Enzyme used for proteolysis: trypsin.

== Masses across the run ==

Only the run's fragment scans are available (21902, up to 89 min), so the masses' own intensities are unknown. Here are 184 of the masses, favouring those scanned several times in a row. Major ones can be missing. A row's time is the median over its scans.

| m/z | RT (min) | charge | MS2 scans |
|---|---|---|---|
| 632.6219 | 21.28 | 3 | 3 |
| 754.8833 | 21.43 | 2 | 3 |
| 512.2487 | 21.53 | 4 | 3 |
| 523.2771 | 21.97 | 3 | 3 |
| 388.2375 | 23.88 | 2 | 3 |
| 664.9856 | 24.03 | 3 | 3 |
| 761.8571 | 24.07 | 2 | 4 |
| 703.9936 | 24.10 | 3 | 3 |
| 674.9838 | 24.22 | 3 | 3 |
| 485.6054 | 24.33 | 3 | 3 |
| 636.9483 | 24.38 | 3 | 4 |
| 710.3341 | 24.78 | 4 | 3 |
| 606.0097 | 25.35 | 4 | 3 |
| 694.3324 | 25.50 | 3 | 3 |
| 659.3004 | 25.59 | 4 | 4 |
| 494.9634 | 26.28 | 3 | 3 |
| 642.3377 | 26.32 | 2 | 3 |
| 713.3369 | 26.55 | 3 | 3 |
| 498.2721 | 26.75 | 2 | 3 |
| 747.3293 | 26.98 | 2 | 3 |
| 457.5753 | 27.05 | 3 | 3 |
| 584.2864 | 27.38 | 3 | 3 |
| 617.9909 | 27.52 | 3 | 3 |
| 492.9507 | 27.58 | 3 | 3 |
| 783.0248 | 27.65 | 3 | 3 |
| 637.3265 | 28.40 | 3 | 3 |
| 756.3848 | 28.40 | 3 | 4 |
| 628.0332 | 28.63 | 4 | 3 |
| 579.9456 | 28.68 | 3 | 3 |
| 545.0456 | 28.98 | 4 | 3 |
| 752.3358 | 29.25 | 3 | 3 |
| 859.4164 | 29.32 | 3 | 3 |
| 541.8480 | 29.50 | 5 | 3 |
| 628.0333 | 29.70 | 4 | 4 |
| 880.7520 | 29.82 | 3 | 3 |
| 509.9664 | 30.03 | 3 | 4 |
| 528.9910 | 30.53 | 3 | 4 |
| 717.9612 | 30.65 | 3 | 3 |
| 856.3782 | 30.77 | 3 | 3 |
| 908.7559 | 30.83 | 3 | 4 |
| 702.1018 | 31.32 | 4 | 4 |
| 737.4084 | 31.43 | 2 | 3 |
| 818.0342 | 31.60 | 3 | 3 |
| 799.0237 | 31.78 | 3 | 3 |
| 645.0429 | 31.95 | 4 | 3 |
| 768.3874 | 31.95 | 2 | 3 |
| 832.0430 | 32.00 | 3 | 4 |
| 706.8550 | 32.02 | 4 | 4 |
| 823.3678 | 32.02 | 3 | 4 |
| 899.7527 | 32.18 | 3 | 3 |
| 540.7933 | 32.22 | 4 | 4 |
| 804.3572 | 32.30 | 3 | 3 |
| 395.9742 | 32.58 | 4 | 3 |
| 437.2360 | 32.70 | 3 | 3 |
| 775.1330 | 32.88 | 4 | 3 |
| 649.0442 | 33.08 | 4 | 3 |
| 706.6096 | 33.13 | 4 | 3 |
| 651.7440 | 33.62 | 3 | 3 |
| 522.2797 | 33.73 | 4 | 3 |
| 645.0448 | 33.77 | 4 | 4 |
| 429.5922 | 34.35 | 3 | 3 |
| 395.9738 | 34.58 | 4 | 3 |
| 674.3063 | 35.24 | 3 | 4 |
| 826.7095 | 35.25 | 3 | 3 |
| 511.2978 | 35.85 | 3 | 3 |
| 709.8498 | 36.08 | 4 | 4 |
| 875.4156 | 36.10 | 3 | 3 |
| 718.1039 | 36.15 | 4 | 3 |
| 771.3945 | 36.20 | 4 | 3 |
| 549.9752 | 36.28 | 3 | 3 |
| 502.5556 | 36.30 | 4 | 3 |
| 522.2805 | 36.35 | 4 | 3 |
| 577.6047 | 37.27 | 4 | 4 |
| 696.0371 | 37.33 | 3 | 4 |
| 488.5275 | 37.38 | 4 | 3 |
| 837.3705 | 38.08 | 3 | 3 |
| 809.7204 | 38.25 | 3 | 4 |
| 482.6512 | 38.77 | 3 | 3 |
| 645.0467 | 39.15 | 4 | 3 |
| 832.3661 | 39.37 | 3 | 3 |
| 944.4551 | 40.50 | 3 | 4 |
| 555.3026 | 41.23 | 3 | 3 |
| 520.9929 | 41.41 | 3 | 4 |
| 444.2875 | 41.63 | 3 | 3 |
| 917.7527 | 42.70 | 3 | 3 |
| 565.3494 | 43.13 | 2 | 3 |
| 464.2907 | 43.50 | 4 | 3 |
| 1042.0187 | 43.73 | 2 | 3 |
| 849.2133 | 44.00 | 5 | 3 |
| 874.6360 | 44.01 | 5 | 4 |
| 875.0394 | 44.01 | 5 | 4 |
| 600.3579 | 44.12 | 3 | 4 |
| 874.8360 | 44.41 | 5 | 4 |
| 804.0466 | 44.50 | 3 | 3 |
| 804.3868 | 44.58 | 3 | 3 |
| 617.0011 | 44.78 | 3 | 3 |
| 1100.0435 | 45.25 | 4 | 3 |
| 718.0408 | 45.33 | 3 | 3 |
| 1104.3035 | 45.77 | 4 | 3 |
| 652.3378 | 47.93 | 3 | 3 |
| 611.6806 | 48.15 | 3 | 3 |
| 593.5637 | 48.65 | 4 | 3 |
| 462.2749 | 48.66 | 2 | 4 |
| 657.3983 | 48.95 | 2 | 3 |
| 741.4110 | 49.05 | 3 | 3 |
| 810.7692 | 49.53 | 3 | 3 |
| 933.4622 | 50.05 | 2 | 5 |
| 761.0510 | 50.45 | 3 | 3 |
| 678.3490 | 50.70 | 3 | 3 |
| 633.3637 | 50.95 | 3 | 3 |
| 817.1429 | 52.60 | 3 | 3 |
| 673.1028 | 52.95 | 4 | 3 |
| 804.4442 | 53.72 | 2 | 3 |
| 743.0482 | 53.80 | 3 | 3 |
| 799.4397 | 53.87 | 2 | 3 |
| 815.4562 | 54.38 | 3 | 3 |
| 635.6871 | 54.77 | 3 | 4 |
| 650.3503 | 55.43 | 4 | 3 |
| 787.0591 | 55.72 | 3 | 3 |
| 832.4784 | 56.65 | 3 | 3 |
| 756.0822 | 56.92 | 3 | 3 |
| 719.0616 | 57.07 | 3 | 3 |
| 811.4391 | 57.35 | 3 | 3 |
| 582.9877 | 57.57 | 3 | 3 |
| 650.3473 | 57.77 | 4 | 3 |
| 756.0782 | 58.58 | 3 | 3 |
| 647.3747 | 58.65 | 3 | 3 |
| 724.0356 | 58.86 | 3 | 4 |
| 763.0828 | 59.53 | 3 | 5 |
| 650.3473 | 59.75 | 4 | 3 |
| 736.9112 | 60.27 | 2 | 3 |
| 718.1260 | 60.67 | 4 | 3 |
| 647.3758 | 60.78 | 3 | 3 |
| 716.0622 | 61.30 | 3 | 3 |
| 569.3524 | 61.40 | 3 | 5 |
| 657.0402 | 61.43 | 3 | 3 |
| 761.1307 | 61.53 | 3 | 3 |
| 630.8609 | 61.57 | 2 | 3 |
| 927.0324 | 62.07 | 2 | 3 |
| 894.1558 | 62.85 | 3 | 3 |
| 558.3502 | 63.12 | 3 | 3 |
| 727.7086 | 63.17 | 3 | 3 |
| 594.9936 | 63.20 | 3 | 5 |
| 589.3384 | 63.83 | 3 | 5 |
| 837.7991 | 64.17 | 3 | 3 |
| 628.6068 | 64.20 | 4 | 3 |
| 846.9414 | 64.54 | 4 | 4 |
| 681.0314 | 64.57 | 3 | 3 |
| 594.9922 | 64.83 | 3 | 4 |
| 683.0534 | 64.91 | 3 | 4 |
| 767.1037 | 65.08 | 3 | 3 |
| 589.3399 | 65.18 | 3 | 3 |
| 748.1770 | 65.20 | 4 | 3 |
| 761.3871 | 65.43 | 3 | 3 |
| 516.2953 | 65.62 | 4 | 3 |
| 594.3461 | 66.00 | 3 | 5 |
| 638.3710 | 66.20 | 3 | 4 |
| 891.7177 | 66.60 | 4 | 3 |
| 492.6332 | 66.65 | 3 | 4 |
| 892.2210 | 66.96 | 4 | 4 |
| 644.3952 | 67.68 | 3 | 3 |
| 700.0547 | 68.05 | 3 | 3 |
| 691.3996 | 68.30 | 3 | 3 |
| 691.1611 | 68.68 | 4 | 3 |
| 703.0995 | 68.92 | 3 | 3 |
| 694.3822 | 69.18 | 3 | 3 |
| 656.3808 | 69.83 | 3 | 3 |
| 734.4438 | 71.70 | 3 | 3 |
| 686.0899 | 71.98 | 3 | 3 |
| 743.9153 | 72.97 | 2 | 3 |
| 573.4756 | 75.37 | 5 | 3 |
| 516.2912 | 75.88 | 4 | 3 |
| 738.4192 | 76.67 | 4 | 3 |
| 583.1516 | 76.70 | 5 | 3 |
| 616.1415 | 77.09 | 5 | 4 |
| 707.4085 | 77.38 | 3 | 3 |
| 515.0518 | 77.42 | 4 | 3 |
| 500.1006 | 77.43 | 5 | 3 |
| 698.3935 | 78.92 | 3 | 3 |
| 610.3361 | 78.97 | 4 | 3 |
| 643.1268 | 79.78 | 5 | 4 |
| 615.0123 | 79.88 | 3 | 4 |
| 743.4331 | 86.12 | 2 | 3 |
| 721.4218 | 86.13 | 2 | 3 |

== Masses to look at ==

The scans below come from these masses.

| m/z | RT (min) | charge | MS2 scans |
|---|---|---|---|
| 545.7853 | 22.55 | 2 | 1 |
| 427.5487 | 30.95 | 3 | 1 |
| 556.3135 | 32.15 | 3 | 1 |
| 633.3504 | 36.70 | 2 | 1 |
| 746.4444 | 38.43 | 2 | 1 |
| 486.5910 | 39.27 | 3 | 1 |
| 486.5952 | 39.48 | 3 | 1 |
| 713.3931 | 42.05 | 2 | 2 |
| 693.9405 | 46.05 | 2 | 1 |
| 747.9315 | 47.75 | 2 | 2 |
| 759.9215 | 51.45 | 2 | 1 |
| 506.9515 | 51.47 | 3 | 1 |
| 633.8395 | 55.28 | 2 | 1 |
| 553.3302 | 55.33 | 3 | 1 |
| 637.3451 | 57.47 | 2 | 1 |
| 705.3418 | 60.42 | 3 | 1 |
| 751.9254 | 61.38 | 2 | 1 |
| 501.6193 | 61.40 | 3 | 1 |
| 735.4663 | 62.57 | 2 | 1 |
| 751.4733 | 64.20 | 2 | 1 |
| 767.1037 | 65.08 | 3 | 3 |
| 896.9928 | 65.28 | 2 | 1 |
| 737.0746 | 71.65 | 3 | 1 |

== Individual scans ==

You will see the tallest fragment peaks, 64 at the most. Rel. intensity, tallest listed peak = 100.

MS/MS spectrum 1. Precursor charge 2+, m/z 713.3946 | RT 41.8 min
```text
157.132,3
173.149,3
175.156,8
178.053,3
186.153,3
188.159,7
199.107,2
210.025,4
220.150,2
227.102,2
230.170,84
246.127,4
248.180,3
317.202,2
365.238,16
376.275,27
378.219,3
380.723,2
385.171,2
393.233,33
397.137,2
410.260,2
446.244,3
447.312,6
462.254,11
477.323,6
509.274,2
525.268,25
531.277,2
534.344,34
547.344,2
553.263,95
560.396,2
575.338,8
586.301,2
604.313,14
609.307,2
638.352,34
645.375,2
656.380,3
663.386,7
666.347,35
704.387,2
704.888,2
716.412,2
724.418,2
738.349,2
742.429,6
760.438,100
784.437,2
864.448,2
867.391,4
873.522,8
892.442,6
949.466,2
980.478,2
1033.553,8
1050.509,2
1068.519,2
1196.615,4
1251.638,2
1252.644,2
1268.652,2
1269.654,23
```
Identified fragments: 199.107 internal PE-CO, 227.102 internal PE, 230.170 tag ion, 365.238 a1, 376.275 y1, 380.723 y5++, 385.171 internal PEGT, 393.233 b1, 477.323 y2, 525.268 a2, 534.344 y3, 553.263 b2, 638.352 a3, 645.375 y4-H2O, 663.386 y4, 666.347 b3, 704.387 parent-H2O++, 704.888 parent-H2O++ iso1, 742.429 y5-H2O, 760.438 y5, 864.448 a5, 873.522 y6, 892.442 b5, 949.466 b6, 1033.553 y7, 1050.509 b7
Possible sequences:
* (+229.16)-YC(+57.02)IPEGTK(+229.16) | confident, 99%

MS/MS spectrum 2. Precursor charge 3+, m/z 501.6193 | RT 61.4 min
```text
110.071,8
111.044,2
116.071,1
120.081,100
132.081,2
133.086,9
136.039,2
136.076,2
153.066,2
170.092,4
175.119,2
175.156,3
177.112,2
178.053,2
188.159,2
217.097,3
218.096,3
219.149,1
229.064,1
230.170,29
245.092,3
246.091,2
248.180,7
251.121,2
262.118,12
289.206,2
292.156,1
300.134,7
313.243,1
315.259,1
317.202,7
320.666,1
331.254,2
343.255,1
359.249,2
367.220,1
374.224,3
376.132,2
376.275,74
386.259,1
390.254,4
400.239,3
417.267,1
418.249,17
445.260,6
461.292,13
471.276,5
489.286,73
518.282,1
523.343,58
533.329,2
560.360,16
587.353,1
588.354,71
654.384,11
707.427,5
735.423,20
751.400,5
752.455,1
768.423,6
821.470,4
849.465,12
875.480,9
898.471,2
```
Identified fragments: 120.081 imm F, 218.096 internal NM-CO, 230.170 tag ion, 246.091 internal NM, 262.118 internal FN, 289.206 a1, 317.202 b1, 359.249 y1-NH3, 376.275 y1, 390.254 a2, 400.239 b2-H2O, 418.249 b2, 461.292 a3, 471.276 b3-H2O, 489.286 b3, 523.343 y2, 560.360 a4, 588.354 b4, 654.384 y3, 707.427 a5, 735.423 b5, 751.400 y4-NH3, 768.423 y4, 821.470 a6, 849.465 b6, 898.471 y5-NH3
Possible sequences:
* (+229.16)-STAVFNMFK(+229.16) | confident, 99%

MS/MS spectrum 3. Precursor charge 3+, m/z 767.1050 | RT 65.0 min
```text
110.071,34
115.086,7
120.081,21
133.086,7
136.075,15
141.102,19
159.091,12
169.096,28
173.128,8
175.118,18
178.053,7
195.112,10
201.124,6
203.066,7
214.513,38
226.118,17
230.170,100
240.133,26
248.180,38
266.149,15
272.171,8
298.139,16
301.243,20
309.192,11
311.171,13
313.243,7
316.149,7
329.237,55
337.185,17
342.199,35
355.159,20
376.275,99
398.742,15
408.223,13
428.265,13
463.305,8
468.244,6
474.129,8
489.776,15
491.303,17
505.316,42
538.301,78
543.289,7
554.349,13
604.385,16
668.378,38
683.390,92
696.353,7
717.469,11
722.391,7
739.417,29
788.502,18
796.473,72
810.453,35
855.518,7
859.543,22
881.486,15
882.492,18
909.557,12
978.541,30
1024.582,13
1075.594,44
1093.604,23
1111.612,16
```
Identified fragments: no ion series assigned
Possible sequences: unidentified

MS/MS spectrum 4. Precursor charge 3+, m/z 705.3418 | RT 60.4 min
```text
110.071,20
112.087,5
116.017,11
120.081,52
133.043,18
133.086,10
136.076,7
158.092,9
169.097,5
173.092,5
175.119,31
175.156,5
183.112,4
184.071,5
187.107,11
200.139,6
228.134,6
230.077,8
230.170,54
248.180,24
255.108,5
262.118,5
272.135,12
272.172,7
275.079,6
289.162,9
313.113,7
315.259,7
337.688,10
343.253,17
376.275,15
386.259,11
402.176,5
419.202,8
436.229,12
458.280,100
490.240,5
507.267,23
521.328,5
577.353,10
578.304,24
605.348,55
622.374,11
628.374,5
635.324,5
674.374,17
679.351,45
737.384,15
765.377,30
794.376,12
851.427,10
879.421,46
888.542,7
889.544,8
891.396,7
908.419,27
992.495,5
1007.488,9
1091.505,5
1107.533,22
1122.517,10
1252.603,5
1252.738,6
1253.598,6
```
Identified fragments: 112.087 imm R-NH3, 120.081 imm F, 133.043 imm C(cam), 158.092 y1-NH3, 173.092 internal TA, 175.119 y1, 200.139 internal NL-CO, 228.134 internal NL, 230.077 internal ND, 230.170 tag ion, 262.118 internal FN, 272.135 y2-NH3, 275.079 internal C(+57.02)N, 289.162 y2, 315.259 a1, 343.253 b1, 419.202 y3-NH3, 436.229 y3, 458.280 b2, 490.240 y4-NH3, 507.267 y4, 577.353 a3, 578.304 y5, 605.348 b3, 679.351 y6, 737.384 a4, 765.377 b4, 794.376 y7, 851.427 a5, 879.421 b5, 891.396 y8-NH3, 908.419 y8, 1007.488 y9, 1107.533 b7, 1122.517 y10
Possible sequences:
* (+229.16)-LDFC(+57.02)NLDVNDTAAFNR | confident, 99%

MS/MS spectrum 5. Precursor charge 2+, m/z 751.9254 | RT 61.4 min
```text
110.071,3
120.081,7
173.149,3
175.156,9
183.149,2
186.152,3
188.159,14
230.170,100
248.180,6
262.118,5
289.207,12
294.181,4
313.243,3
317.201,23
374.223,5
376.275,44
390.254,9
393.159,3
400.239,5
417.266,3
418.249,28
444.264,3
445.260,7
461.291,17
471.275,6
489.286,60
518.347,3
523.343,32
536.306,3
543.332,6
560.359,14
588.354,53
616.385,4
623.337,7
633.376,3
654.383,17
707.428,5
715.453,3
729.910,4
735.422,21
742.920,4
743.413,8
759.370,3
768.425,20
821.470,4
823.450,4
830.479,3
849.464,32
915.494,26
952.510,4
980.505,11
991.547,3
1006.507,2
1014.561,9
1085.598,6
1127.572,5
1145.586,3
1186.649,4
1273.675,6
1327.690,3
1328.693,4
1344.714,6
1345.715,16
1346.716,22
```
The same neutral mass as scan 2, in a different charge state and at about the same time. Shared peaks include scan 2's b3, b4, b5, b6, y1, y2, y3 and y4.
Identified fragments: 120.081 imm F, 230.170 tag ion, 262.118 internal FN, 289.207 a1, 317.201 b1, 376.275 y1, 390.254 a2, 393.159 internal FNM, 400.239 b2-H2O, 418.249 b2, 461.291 a3, 471.275 b3-H2O, 489.286 b3, 523.343 y2, 560.359 a4, 588.354 b4, 654.383 y3, 707.428 a5, 735.422 b5, 742.920 parent-H2O++, 743.413 parent-NH3++, 768.425 y4, 821.470 a6, 849.464 b6, 915.494 y5, 952.510 a7, 980.505 b7, 1014.561 y6, 1085.598 y7, 1127.572 b8, 1186.649 y8
Possible sequences:
* (+229.16)-STAVFNMFK(+229.16) | confident, 99%

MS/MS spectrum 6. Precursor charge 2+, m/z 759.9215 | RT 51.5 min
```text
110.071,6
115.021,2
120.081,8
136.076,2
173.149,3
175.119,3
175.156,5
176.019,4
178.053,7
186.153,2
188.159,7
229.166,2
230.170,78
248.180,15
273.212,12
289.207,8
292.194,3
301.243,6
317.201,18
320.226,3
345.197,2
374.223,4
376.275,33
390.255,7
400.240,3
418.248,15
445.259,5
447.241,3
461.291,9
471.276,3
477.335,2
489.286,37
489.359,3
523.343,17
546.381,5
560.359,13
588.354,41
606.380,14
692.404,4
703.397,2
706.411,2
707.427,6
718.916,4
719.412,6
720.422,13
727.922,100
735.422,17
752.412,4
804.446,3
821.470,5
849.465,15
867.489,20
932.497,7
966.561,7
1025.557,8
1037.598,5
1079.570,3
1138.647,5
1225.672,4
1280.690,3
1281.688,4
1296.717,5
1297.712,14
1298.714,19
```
Relative to scan 5, the neutral mass is about 15.99 Da heavier. The peaks in common include scan 5's b1, b2, b3, b4, b5, b6, y1 and y2.
Identified fragments: 120.081 imm F, 230.170 tag ion, 289.207 a1, 317.201 b1, 376.275 y1, 390.255 a2, 400.240 b2-H2O, 418.248 b2, 461.291 a3, 471.276 b3-H2O, 489.286 b3, 523.343 y2, 560.359 a4, 588.354 b4, 606.380 y3-CH4SO, 707.427 a5, 720.422 y4-CH4SO, 727.922 parent-CH4SO++, 735.422 b5, 821.470 a6, 849.465 b6, 867.489 y5-CH4SO, 932.497 b7-CH4SO, 966.561 y6-CH4SO, 1037.598 y7-CH4SO, 1079.570 b8-CH4SO, 1138.647 y8-CH4SO
Possible sequences:
* (+229.16)-STAVFNM(+15.99)FK(+229.16) | confident, 99%

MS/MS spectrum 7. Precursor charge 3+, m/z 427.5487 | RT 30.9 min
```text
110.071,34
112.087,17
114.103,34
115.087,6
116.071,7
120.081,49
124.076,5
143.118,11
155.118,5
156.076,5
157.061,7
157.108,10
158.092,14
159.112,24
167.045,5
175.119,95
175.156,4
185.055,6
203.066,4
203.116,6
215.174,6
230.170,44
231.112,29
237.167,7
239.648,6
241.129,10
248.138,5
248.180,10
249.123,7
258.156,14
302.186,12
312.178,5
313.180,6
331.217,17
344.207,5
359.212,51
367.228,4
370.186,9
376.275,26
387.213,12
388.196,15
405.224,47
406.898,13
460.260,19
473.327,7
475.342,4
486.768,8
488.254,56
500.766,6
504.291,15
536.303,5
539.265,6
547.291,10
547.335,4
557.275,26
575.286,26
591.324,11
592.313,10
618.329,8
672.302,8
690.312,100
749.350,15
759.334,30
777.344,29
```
Identified fragments: no ion series assigned
Possible sequences: none found

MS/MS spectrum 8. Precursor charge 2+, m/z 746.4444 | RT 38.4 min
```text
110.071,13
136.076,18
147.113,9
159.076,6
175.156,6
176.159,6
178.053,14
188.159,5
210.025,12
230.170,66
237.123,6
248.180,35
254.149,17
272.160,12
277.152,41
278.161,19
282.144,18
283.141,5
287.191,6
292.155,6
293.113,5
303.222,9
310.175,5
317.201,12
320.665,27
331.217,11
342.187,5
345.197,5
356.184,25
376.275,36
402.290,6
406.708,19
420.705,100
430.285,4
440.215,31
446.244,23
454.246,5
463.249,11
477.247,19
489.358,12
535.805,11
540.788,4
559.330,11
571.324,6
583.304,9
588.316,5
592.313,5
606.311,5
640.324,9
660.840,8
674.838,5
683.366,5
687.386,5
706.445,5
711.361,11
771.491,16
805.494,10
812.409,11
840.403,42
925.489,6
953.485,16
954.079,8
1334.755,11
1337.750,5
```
Identified fragments: 230.170 tag ion, 317.201 b1, 376.275 y1, 402.290 a2, 430.285 b2, 489.358 y2, 559.330 b3, 687.386 b4, 805.494 y6
Possible sequences:
* (+229.16)-SIEQGGTTLK(+229.16) | fairly confident, 90%

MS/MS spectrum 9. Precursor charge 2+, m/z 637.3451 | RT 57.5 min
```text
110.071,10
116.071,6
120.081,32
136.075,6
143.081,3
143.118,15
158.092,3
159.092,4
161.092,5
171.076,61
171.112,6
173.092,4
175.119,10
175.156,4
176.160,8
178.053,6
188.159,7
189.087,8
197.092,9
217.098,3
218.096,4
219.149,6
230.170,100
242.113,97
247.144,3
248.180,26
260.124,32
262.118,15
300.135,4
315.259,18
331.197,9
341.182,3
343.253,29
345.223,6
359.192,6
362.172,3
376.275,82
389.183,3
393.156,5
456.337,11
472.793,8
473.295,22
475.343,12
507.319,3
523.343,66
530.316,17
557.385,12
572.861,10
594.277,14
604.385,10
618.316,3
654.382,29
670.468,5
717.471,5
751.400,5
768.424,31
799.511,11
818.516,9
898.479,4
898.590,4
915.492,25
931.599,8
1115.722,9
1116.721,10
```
Compared with scan 2, the neutral mass is about 229.16 Da lighter. Recurring here: that scan's y1, y2, y3 and y4. Shifted by that mass: scan 2's b2 to 189.087, b3 to 260.124, b4 to 359.192.
Identified fragments: 120.081 imm F, 143.118 internal AV-CO, 161.092 a2, 171.076 b2-H2O, 171.112 internal AV, 173.092 internal TA, 189.087 b2, 219.149 internal VF-CO, 230.170 tag ion, 242.113 b3-H2O, 247.144 internal VF, 260.124 b3, 262.118 internal FN, 331.197 a4, 341.182 b4-H2O, 359.192 b4, 376.275 y1, 393.156 internal FNM, 523.343 y2, 654.382 y3, 751.400 y4-NH3, 768.424 y4, 915.492 y5
Possible sequences:
* STAVFNMFK(+229.16) | confident, 99%

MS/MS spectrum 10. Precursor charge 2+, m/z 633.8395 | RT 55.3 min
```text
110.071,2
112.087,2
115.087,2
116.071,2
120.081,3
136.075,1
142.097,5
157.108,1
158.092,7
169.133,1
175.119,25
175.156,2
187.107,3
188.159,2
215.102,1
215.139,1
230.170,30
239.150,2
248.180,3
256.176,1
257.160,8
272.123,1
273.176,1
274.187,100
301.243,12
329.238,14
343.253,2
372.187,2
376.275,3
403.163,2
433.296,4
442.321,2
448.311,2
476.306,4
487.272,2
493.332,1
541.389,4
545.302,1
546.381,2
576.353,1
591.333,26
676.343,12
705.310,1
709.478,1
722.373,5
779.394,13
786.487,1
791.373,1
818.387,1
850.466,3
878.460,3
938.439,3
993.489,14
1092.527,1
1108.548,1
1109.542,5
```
Identified fragments: 112.087 imm R-NH3, 120.081 imm F, 157.108 y1-H2O, 158.092 y1-NH3, 175.119 y1, 187.107 internal VD-CO, 215.102 internal VD, 230.170 tag ion, 256.176 y2-H2O, 257.160 y2-NH3, 272.123 internal GVD, 274.187 y2, 301.243 a1, 329.238 b1, 372.187 y3-NH3, 403.163 internal DMGV, 448.311 a2, 476.306 b2, 545.302 y5, 591.333 b3, 676.343 y6, 722.373 b4, 779.394 b5, 791.373 y7, 850.466 a6, 878.460 b6, 938.439 y8, 993.489 b7
Possible sequences:
* (+229.16)-VFDMGVDVR | confident, 99%

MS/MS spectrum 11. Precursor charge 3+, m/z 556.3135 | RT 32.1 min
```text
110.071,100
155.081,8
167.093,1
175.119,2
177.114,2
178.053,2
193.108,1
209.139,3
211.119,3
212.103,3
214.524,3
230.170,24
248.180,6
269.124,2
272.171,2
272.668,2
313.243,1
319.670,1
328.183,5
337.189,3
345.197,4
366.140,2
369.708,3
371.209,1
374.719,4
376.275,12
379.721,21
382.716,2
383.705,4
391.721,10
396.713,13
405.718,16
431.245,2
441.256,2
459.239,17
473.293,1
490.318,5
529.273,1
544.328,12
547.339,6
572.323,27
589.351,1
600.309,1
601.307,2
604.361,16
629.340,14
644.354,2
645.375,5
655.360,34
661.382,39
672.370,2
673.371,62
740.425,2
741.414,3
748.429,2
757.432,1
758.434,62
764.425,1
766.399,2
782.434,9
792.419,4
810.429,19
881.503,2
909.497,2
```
Identified fragments: 110.071 imm H, 155.081 internal PG, 212.103 internal PGG, 230.170 tag ion, 269.124 internal PGGG, 345.197 b1, 371.209 y6-NH3++, 376.275 y1, 379.721 y6++, 396.713 b5-H2O++, 405.718 b5++, 431.245 a2, 459.239 b2, 473.293 y2-NH3, 490.318 y2, 544.328 a3, 547.339 y3, 572.323 b3, 604.361 y4, 644.354 y5-NH3, 645.375 a4, 655.360 b4-H2O, 661.382 y5, 673.371 b4, 741.414 y6-NH3, 758.434 y6, 782.434 a5, 792.419 b5-H2O, 810.429 b5, 881.503 a6, 909.497 b6
Possible sequences:
* (+229.16)-DNITHVPGGGNK(+229.16) | confident, 99%

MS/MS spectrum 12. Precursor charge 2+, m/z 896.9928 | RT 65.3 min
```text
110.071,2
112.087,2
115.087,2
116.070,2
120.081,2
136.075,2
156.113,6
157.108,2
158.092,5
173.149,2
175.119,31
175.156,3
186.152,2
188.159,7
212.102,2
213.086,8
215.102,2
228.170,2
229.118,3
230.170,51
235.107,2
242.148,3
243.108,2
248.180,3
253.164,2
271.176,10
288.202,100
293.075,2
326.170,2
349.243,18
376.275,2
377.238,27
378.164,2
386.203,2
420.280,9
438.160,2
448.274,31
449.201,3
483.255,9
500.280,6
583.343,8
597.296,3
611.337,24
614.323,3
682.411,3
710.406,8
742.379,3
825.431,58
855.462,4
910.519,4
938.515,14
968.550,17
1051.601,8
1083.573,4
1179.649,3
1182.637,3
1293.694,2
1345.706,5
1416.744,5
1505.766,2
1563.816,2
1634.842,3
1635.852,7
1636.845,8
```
Identified fragments: 112.087 imm R-NH3, 120.081 imm F, 136.075 imm Y, 157.108 y1-H2O, 158.092 y1-NH3, 175.119 y1, 212.102 internal NP, 213.086 internal PD, 215.102 internal VD, 229.118 internal DI, 230.170 tag ion, 235.107 internal AY, 242.148 internal LQ, 243.108 internal QN, 271.176 y2-NH3, 288.202 y2, 326.170 internal PDI, 349.243 a1, 377.238 b1, 378.164 internal YVD, 386.203 y3-NH3, 420.280 a2, 448.274 b2, 449.201 internal AYVD, 483.255 y4-NH3, 500.280 y4, 583.343 a3, 597.296 y5-NH3, 611.337 b3, 614.323 y5, 682.411 a4, 710.406 b4, 742.379 y6, 825.431 b5, 855.462 y7, 910.519 a6, 938.515 b6, 968.550 y8, 1051.601 b7, 1083.573 y9, 1179.649 b8, 1182.637 y10, 1293.694 b9, 1345.706 y11, 1416.744 y12, 1505.766 b11
Possible sequences:
* (+229.16)-FAYVDILQNPDIR | confident, 99%

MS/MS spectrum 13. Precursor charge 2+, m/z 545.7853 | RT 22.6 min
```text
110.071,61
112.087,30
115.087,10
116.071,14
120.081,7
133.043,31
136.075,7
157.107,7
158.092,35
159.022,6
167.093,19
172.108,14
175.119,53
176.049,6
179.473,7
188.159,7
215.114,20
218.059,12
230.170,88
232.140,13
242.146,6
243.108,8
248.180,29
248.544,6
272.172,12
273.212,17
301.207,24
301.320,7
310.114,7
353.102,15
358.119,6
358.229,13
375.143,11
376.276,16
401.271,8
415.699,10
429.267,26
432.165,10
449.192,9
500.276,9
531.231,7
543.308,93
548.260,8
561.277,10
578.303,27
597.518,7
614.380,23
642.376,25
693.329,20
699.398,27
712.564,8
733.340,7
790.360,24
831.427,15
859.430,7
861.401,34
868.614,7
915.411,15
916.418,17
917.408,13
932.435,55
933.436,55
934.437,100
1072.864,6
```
Identified fragments: 112.087 imm R-NH3, 133.043 imm C(cam), 157.107 y1-H2O, 158.092 y1-NH3, 175.119 y1, 215.114 y2-NH3, 230.170 tag ion, 232.140 y2, 243.108 internal GAN, 273.212 a1, 301.207 b1, 358.229 b2, 375.143 y3-NH3, 401.271 a3, 429.267 b3, 432.165 y4-NH3, 449.192 y4, 531.231 y5-NH3, 543.308 b4, 548.260 y5, 614.380 a5, 642.376 b5, 699.398 b6, 733.340 y7, 790.360 y8, 859.430 b7
Possible sequences:
* (+229.16)-AGANVGC(+57.02)GR | confident, 99%

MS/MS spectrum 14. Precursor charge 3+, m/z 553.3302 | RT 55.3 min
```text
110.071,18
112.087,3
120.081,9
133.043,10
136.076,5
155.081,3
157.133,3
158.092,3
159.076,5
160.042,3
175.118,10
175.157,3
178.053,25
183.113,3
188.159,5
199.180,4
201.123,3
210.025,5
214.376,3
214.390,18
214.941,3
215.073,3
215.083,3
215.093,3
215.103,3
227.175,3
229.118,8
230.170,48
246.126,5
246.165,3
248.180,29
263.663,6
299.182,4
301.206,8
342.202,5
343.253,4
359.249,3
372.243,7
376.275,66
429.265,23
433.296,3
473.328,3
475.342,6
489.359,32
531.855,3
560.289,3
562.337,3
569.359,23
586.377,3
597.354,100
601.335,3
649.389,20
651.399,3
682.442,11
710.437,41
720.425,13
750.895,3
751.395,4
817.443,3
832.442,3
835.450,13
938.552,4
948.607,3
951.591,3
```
Identified fragments: 133.043 imm C(cam), 155.081 internal GP, 199.180 internal LL-CO, 201.123 internal LD-CO, 227.175 internal LL, 229.118 internal LD, 230.170 tag ion, 301.206 b1, 342.202 internal LLD, 359.249 y1-NH3, 372.243 b2, 376.275 y1, 429.265 b3, 489.359 y2, 569.359 a5, 597.354 b5, 649.389 y3, 682.442 a6, 710.437 b6, 720.425 y4, 817.443 y5-H2O, 835.450 y5, 938.552 b8
Possible sequences:
* (+229.16)-AAGPALLDAC(+57.02)LK(+229.16) | confident, 99%

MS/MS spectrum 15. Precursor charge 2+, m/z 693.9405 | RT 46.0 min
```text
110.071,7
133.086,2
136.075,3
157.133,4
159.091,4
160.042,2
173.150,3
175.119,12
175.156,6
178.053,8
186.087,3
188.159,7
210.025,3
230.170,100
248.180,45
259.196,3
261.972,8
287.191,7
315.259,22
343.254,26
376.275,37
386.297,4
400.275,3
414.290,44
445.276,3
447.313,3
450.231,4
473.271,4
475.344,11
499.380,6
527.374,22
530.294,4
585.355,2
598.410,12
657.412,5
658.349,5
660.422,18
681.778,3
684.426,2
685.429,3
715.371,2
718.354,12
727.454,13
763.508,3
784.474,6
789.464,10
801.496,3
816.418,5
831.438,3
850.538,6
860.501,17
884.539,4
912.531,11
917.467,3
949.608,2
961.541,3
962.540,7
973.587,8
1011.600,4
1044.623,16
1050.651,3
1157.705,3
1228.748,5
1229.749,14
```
Identified fragments: 186.087 internal GQ, 230.170 tag ion, 315.259 a1, 343.254 b1, 376.275 y1, 386.297 a2, 414.290 b2, 475.344 y2, 499.380 a3, 527.374 b3, 598.410 b4, 660.422 y4, 685.429 parent-NH3++, 727.454 b5, 784.474 b6, 789.464 y5, 860.501 y6, 884.539 a7, 912.531 b7, 973.587 y7, 1011.600 b8, 1044.623 y8
Possible sequences:
* (+229.16)-IAIAEGQVK(+229.16) | confident, 99%

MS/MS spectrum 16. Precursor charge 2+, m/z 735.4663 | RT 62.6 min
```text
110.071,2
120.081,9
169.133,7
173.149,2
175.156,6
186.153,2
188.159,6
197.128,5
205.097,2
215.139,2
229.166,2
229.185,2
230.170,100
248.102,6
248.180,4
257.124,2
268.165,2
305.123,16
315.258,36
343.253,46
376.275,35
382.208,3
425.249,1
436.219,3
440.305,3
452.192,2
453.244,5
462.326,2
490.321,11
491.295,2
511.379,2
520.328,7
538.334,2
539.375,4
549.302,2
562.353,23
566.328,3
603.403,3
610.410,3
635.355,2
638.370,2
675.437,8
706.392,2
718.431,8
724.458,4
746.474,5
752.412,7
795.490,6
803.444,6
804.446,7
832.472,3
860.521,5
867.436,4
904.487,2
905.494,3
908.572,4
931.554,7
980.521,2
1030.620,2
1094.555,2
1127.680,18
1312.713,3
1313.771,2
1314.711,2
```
Identified fragments: 169.133 internal PV-CO, 197.128 internal PV, 230.170 tag ion, 257.124 internal ANA, 268.165 internal PVA, 315.258 a1, 343.253 b1, 376.275 y1, 382.208 internal PVAN, 440.305 b2, 453.244 internal PVANA, 511.379 a3, 539.375 b3, 562.353 y2, 566.328 internal PVANAL, 610.410 b4, 675.437 y3, 724.458 b5, 746.474 y4, 795.490 b6, 860.521 y5, 908.572 b7, 931.554 y6, 1030.620 y7, 1127.680 y8
Possible sequences:
* (+229.16)-LPVANALWK(+229.16) | confident, 99%
Apparently also in the isolation window: (+229.16)-LFIDNFDK(+229.16), 2+, precursor 735.42. Ions: 490.321 b2, 603.403 b3, 638.370 y3, 718.431 b4, 752.412 y4, 832.472 b5, 867.436 y5, 980.521 y6

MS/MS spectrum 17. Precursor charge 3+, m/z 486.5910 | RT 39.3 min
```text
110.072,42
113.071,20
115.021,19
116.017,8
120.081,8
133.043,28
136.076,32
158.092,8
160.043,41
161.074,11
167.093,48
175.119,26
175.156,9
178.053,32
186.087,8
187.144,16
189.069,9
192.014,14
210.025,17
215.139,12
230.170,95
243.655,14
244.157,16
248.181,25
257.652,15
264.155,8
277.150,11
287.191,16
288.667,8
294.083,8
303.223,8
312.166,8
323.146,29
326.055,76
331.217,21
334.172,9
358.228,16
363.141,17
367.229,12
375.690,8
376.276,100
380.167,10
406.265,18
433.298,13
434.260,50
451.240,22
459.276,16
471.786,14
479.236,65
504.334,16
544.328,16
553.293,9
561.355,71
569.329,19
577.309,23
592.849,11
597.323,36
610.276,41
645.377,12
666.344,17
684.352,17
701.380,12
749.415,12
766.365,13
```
Identified fragments: 110.072 imm H, 120.081 imm F, 158.092 y1-NH3, 175.119 y1, 230.170 tag ion, 277.150 b3++, 312.166 y3-NH3, 334.172 b4++, 367.229 b1, 375.690 b5-H2O++, 553.293 b3, 577.309 y5
Possible sequences:
* (+229.16)-HADNTLTFGPR | fairly confident, 90%

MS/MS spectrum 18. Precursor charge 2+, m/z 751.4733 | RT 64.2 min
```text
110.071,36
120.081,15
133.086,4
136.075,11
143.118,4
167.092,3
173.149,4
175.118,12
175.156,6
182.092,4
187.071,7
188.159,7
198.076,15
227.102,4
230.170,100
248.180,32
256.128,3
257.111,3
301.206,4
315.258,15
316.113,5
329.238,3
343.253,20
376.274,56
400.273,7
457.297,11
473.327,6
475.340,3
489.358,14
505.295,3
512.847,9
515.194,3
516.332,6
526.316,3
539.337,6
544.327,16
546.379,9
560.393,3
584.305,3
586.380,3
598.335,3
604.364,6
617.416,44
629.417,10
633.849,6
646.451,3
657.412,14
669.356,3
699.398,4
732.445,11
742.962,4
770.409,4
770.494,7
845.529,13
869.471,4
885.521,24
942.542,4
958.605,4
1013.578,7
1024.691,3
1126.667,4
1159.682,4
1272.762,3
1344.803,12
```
Identified fragments: 230.170 tag ion, 315.258 a1, 343.253 b1, 376.274 y1, 457.297 b2, 489.358 y2, 516.332 a3, 526.316 b3-H2O, 544.327 b3, 560.393 y3, 617.416 y4, 629.417 a4, 657.412 b4, 732.445 y5, 742.962 parent-NH3++, 770.494 b5, 845.529 y6, 885.521 b6, 942.542 b7, 958.605 y7, 1013.578 b8, 1126.667 b9, 1159.682 y9
Possible sequences:
* (+229.16)-LNSLLDGALK(+229.16) | confident, 99%

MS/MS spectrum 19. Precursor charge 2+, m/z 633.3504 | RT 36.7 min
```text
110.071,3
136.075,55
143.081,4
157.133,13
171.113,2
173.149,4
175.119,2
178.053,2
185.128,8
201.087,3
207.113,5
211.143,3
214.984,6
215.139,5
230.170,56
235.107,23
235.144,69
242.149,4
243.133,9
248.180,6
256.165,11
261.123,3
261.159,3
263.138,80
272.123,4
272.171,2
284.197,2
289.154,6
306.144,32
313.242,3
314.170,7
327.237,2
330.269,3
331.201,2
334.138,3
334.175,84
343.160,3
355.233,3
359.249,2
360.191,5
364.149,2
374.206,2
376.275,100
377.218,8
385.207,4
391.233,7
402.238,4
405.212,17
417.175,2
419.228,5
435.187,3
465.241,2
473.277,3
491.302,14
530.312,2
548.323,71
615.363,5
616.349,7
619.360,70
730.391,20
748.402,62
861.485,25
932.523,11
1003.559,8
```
Identified fragments: 136.075 imm Y, 143.081 internal AA, 157.133 internal AI-CO, 185.128 internal AI, 201.087 internal EA, 207.113 internal YA-CO, 215.139 internal IE-CO, 230.170 tag ion, 235.107 internal YA, 235.144 a2, 243.133 internal IE, 256.165 internal AAI, 263.138 b2, 306.144 internal YAA, 314.170 internal AIE, 334.175 b3, 359.249 y1-NH3, 376.275 y1, 377.218 a4, 385.207 internal AAIE, 405.212 b4, 419.228 internal YAAI, 491.302 y2, 530.312 y3-H2O, 548.323 y3, 619.360 y4, 730.391 y5-H2O, 748.402 y5, 861.485 y6, 932.523 y7, 1003.559 y8
Possible sequences:
* VYAAIEAGDK(+229.16) | confident, 99%

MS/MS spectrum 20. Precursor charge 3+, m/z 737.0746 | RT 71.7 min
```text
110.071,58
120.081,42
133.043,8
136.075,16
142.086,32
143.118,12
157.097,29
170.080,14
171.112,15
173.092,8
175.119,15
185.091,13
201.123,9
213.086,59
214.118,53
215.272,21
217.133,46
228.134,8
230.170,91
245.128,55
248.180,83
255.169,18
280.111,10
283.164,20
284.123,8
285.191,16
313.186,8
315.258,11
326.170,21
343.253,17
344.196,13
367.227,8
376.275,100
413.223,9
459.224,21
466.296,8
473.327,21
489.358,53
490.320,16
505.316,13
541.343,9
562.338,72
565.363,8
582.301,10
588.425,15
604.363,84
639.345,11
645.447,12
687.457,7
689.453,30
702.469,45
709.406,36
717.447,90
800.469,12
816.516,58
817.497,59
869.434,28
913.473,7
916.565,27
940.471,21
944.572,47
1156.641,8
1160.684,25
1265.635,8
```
Identified fragments: 120.081 imm F, 133.043 imm C(cam), 230.170 tag ion, 315.258 a1, 326.170 internal PDI, 343.253 b1, 376.275 y1, 490.320 b2, 505.316 y2, 562.338 y3, 604.363 b3, 689.453 a4, 709.406 y4, 717.447 b4, 816.516 b5, 869.434 y5, 940.471 y6, 944.572 b6, 1265.635 y9
Possible sequences:
* (+229.16)-LFNLVQPDIAC(+57.02)FGEK(+229.16) | confident, 99%

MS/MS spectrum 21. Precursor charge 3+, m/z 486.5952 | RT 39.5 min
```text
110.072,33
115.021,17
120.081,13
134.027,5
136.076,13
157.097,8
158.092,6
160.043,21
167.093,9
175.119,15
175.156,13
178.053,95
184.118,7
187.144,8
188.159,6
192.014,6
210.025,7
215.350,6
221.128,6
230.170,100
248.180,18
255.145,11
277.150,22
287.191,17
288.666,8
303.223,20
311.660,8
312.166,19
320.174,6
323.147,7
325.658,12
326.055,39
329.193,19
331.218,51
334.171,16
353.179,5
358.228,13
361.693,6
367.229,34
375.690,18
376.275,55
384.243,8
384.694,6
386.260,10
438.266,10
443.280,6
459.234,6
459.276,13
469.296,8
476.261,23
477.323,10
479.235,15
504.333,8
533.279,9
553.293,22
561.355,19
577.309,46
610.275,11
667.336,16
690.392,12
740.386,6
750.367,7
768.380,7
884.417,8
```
The same precursor as scan 17 and at about the same time. Recurring here: that scan's b1, b3, b3++, b4++, y1 and y5.
Identified fragments: 110.072 imm H, 120.081 imm F, 158.092 y1-NH3, 175.119 y1, 184.118 b1++, 230.170 tag ion, 255.145 y2-NH3, 277.150 b3++, 312.166 y3-NH3, 325.658 b4-NH3++, 329.193 y3, 334.171 b4++, 367.229 b1, 375.690 b5-H2O++, 384.694 b5++, 438.266 b2, 459.234 y4-NH3, 476.261 y4, 553.293 b3, 577.309 y5, 667.336 b4, 690.392 y6, 740.386 a5, 750.367 b5-H2O, 768.380 b5
Possible sequences:
* (+229.16)-HADNTLTFGPR | confident, 99%

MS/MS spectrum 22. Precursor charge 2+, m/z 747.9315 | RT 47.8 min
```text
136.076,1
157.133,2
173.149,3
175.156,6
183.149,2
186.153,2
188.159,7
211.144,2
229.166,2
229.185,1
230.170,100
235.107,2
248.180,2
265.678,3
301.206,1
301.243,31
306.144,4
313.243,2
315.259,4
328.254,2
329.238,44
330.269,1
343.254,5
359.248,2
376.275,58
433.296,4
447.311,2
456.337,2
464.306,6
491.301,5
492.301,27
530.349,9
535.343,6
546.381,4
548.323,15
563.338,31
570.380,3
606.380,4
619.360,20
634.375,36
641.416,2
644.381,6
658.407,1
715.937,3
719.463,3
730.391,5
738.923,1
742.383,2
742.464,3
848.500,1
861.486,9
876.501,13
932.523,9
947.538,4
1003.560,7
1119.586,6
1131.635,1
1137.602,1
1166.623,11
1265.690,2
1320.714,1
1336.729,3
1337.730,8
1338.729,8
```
Compared with scan 19, the neutral mass is about 229.16 Da heavier. Shared peaks include that scan's y1, y2, y3, y4, y6, y7 and y8. Moved by the same mass: scan 19's b2 to 492.301, b3 to 563.338, b4 to 634.375.
Identified fragments: 136.076 imm Y, 230.170 tag ion, 235.107 internal YA, 301.243 a1, 306.144 internal YAA, 329.238 b1, 359.248 y1-NH3, 376.275 y1, 464.306 a2, 491.301 y2, 492.301 b2, 535.343 a3, 548.323 y3, 563.338 b3, 606.380 a4, 619.360 y4, 634.375 b4, 730.391 y5-H2O, 738.923 parent-H2O++, 861.486 y6, 876.501 b6, 932.523 y7, 947.538 b7, 1003.560 y8, 1119.586 b9, 1166.623 y9
Possible sequences:
* (+229.16)-VYAAIEAGDK(+229.16) | confident, 99%
Apparently also in the isolation window: (+229.16)-LLNATPNGVIRNSDVAK(+229.16), 3+, precursor 747.44. Ions: 447.311 y2, 456.337 b2, 546.381 y3, 570.380 b3, 641.416 b4, 742.464 b5

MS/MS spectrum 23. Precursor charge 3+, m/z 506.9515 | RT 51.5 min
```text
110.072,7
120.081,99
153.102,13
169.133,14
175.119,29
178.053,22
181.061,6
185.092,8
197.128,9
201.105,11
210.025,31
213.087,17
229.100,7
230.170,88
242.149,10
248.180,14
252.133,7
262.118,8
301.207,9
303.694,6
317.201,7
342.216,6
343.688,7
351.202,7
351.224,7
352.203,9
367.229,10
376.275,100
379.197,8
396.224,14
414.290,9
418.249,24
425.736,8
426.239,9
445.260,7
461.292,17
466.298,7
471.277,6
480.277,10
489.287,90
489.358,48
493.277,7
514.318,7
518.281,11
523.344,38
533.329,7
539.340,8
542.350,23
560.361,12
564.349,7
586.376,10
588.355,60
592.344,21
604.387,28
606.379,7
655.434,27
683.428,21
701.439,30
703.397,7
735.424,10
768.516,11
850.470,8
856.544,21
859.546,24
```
The same neutral mass as scan 6, at another charge and at about the same time. Recurring here: that scan's b1, b2, b3, b4, b5, y1 and y2.
Identified fragments: 120.081 imm F, 230.170 tag ion, 317.201 b1, 376.275 y1, 418.249 b2, 461.292 a3, 471.277 b3-H2O, 489.287 b3, 523.344 y2, 560.361 a4, 588.355 b4, 606.379 y3-CH4SO, 735.424 b5
Possible sequences:
* (+229.16)-STAVFNM(+15.99)FK(+229.16) | confident, 99%

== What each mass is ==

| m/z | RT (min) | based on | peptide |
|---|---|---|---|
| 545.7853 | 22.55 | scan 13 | (+229.16)-AGANVGC(+57.02)GR |
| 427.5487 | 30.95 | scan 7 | unlabelled |
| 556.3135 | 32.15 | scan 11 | (+229.16)-DNITHVPGGGNK(+229.16) |
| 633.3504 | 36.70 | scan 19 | VYAAIEAGDK(+229.16) |
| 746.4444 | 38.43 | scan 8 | (+229.16)-SIEQGGTTLK(+229.16) |
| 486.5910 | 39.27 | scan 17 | (+229.16)-HADNTLTFGPR |
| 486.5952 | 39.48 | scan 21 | (+229.16)-HADNTLTFGPR |
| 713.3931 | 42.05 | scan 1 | (+229.16)-YC(+57.02)IPEGTK(+229.16) |
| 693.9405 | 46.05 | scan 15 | (+229.16)-IAIAEGQVK(+229.16) |
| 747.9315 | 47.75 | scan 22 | (+229.16)-VYAAIEAGDK(+229.16) |
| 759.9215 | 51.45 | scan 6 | (+229.16)-STAVFNM(+15.99)FK(+229.16) |
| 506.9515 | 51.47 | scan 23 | (+229.16)-STAVFNM(+15.99)FK(+229.16) |
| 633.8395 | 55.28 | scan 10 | (+229.16)-VFDMGVDVR |
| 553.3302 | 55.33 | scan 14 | (+229.16)-AAGPALLDAC(+57.02)LK(+229.16) |
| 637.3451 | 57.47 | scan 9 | STAVFNMFK(+229.16) |
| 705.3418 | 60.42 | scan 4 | (+229.16)-LDFC(+57.02)NLDVNDTAAFNR |
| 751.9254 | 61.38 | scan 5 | (+229.16)-STAVFNMFK(+229.16) |
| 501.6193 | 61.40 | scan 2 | (+229.16)-STAVFNMFK(+229.16) |
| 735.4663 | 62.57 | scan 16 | (+229.16)-LPVANALWK(+229.16) |
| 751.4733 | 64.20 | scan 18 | (+229.16)-LNSLLDGALK(+229.16) |
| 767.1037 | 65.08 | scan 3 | unlabelled |
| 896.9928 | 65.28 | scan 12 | (+229.16)-FAYVDILQNPDIR |
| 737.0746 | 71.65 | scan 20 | (+229.16)-LFNLVQPDIAC(+57.02)FGEK(+229.16) |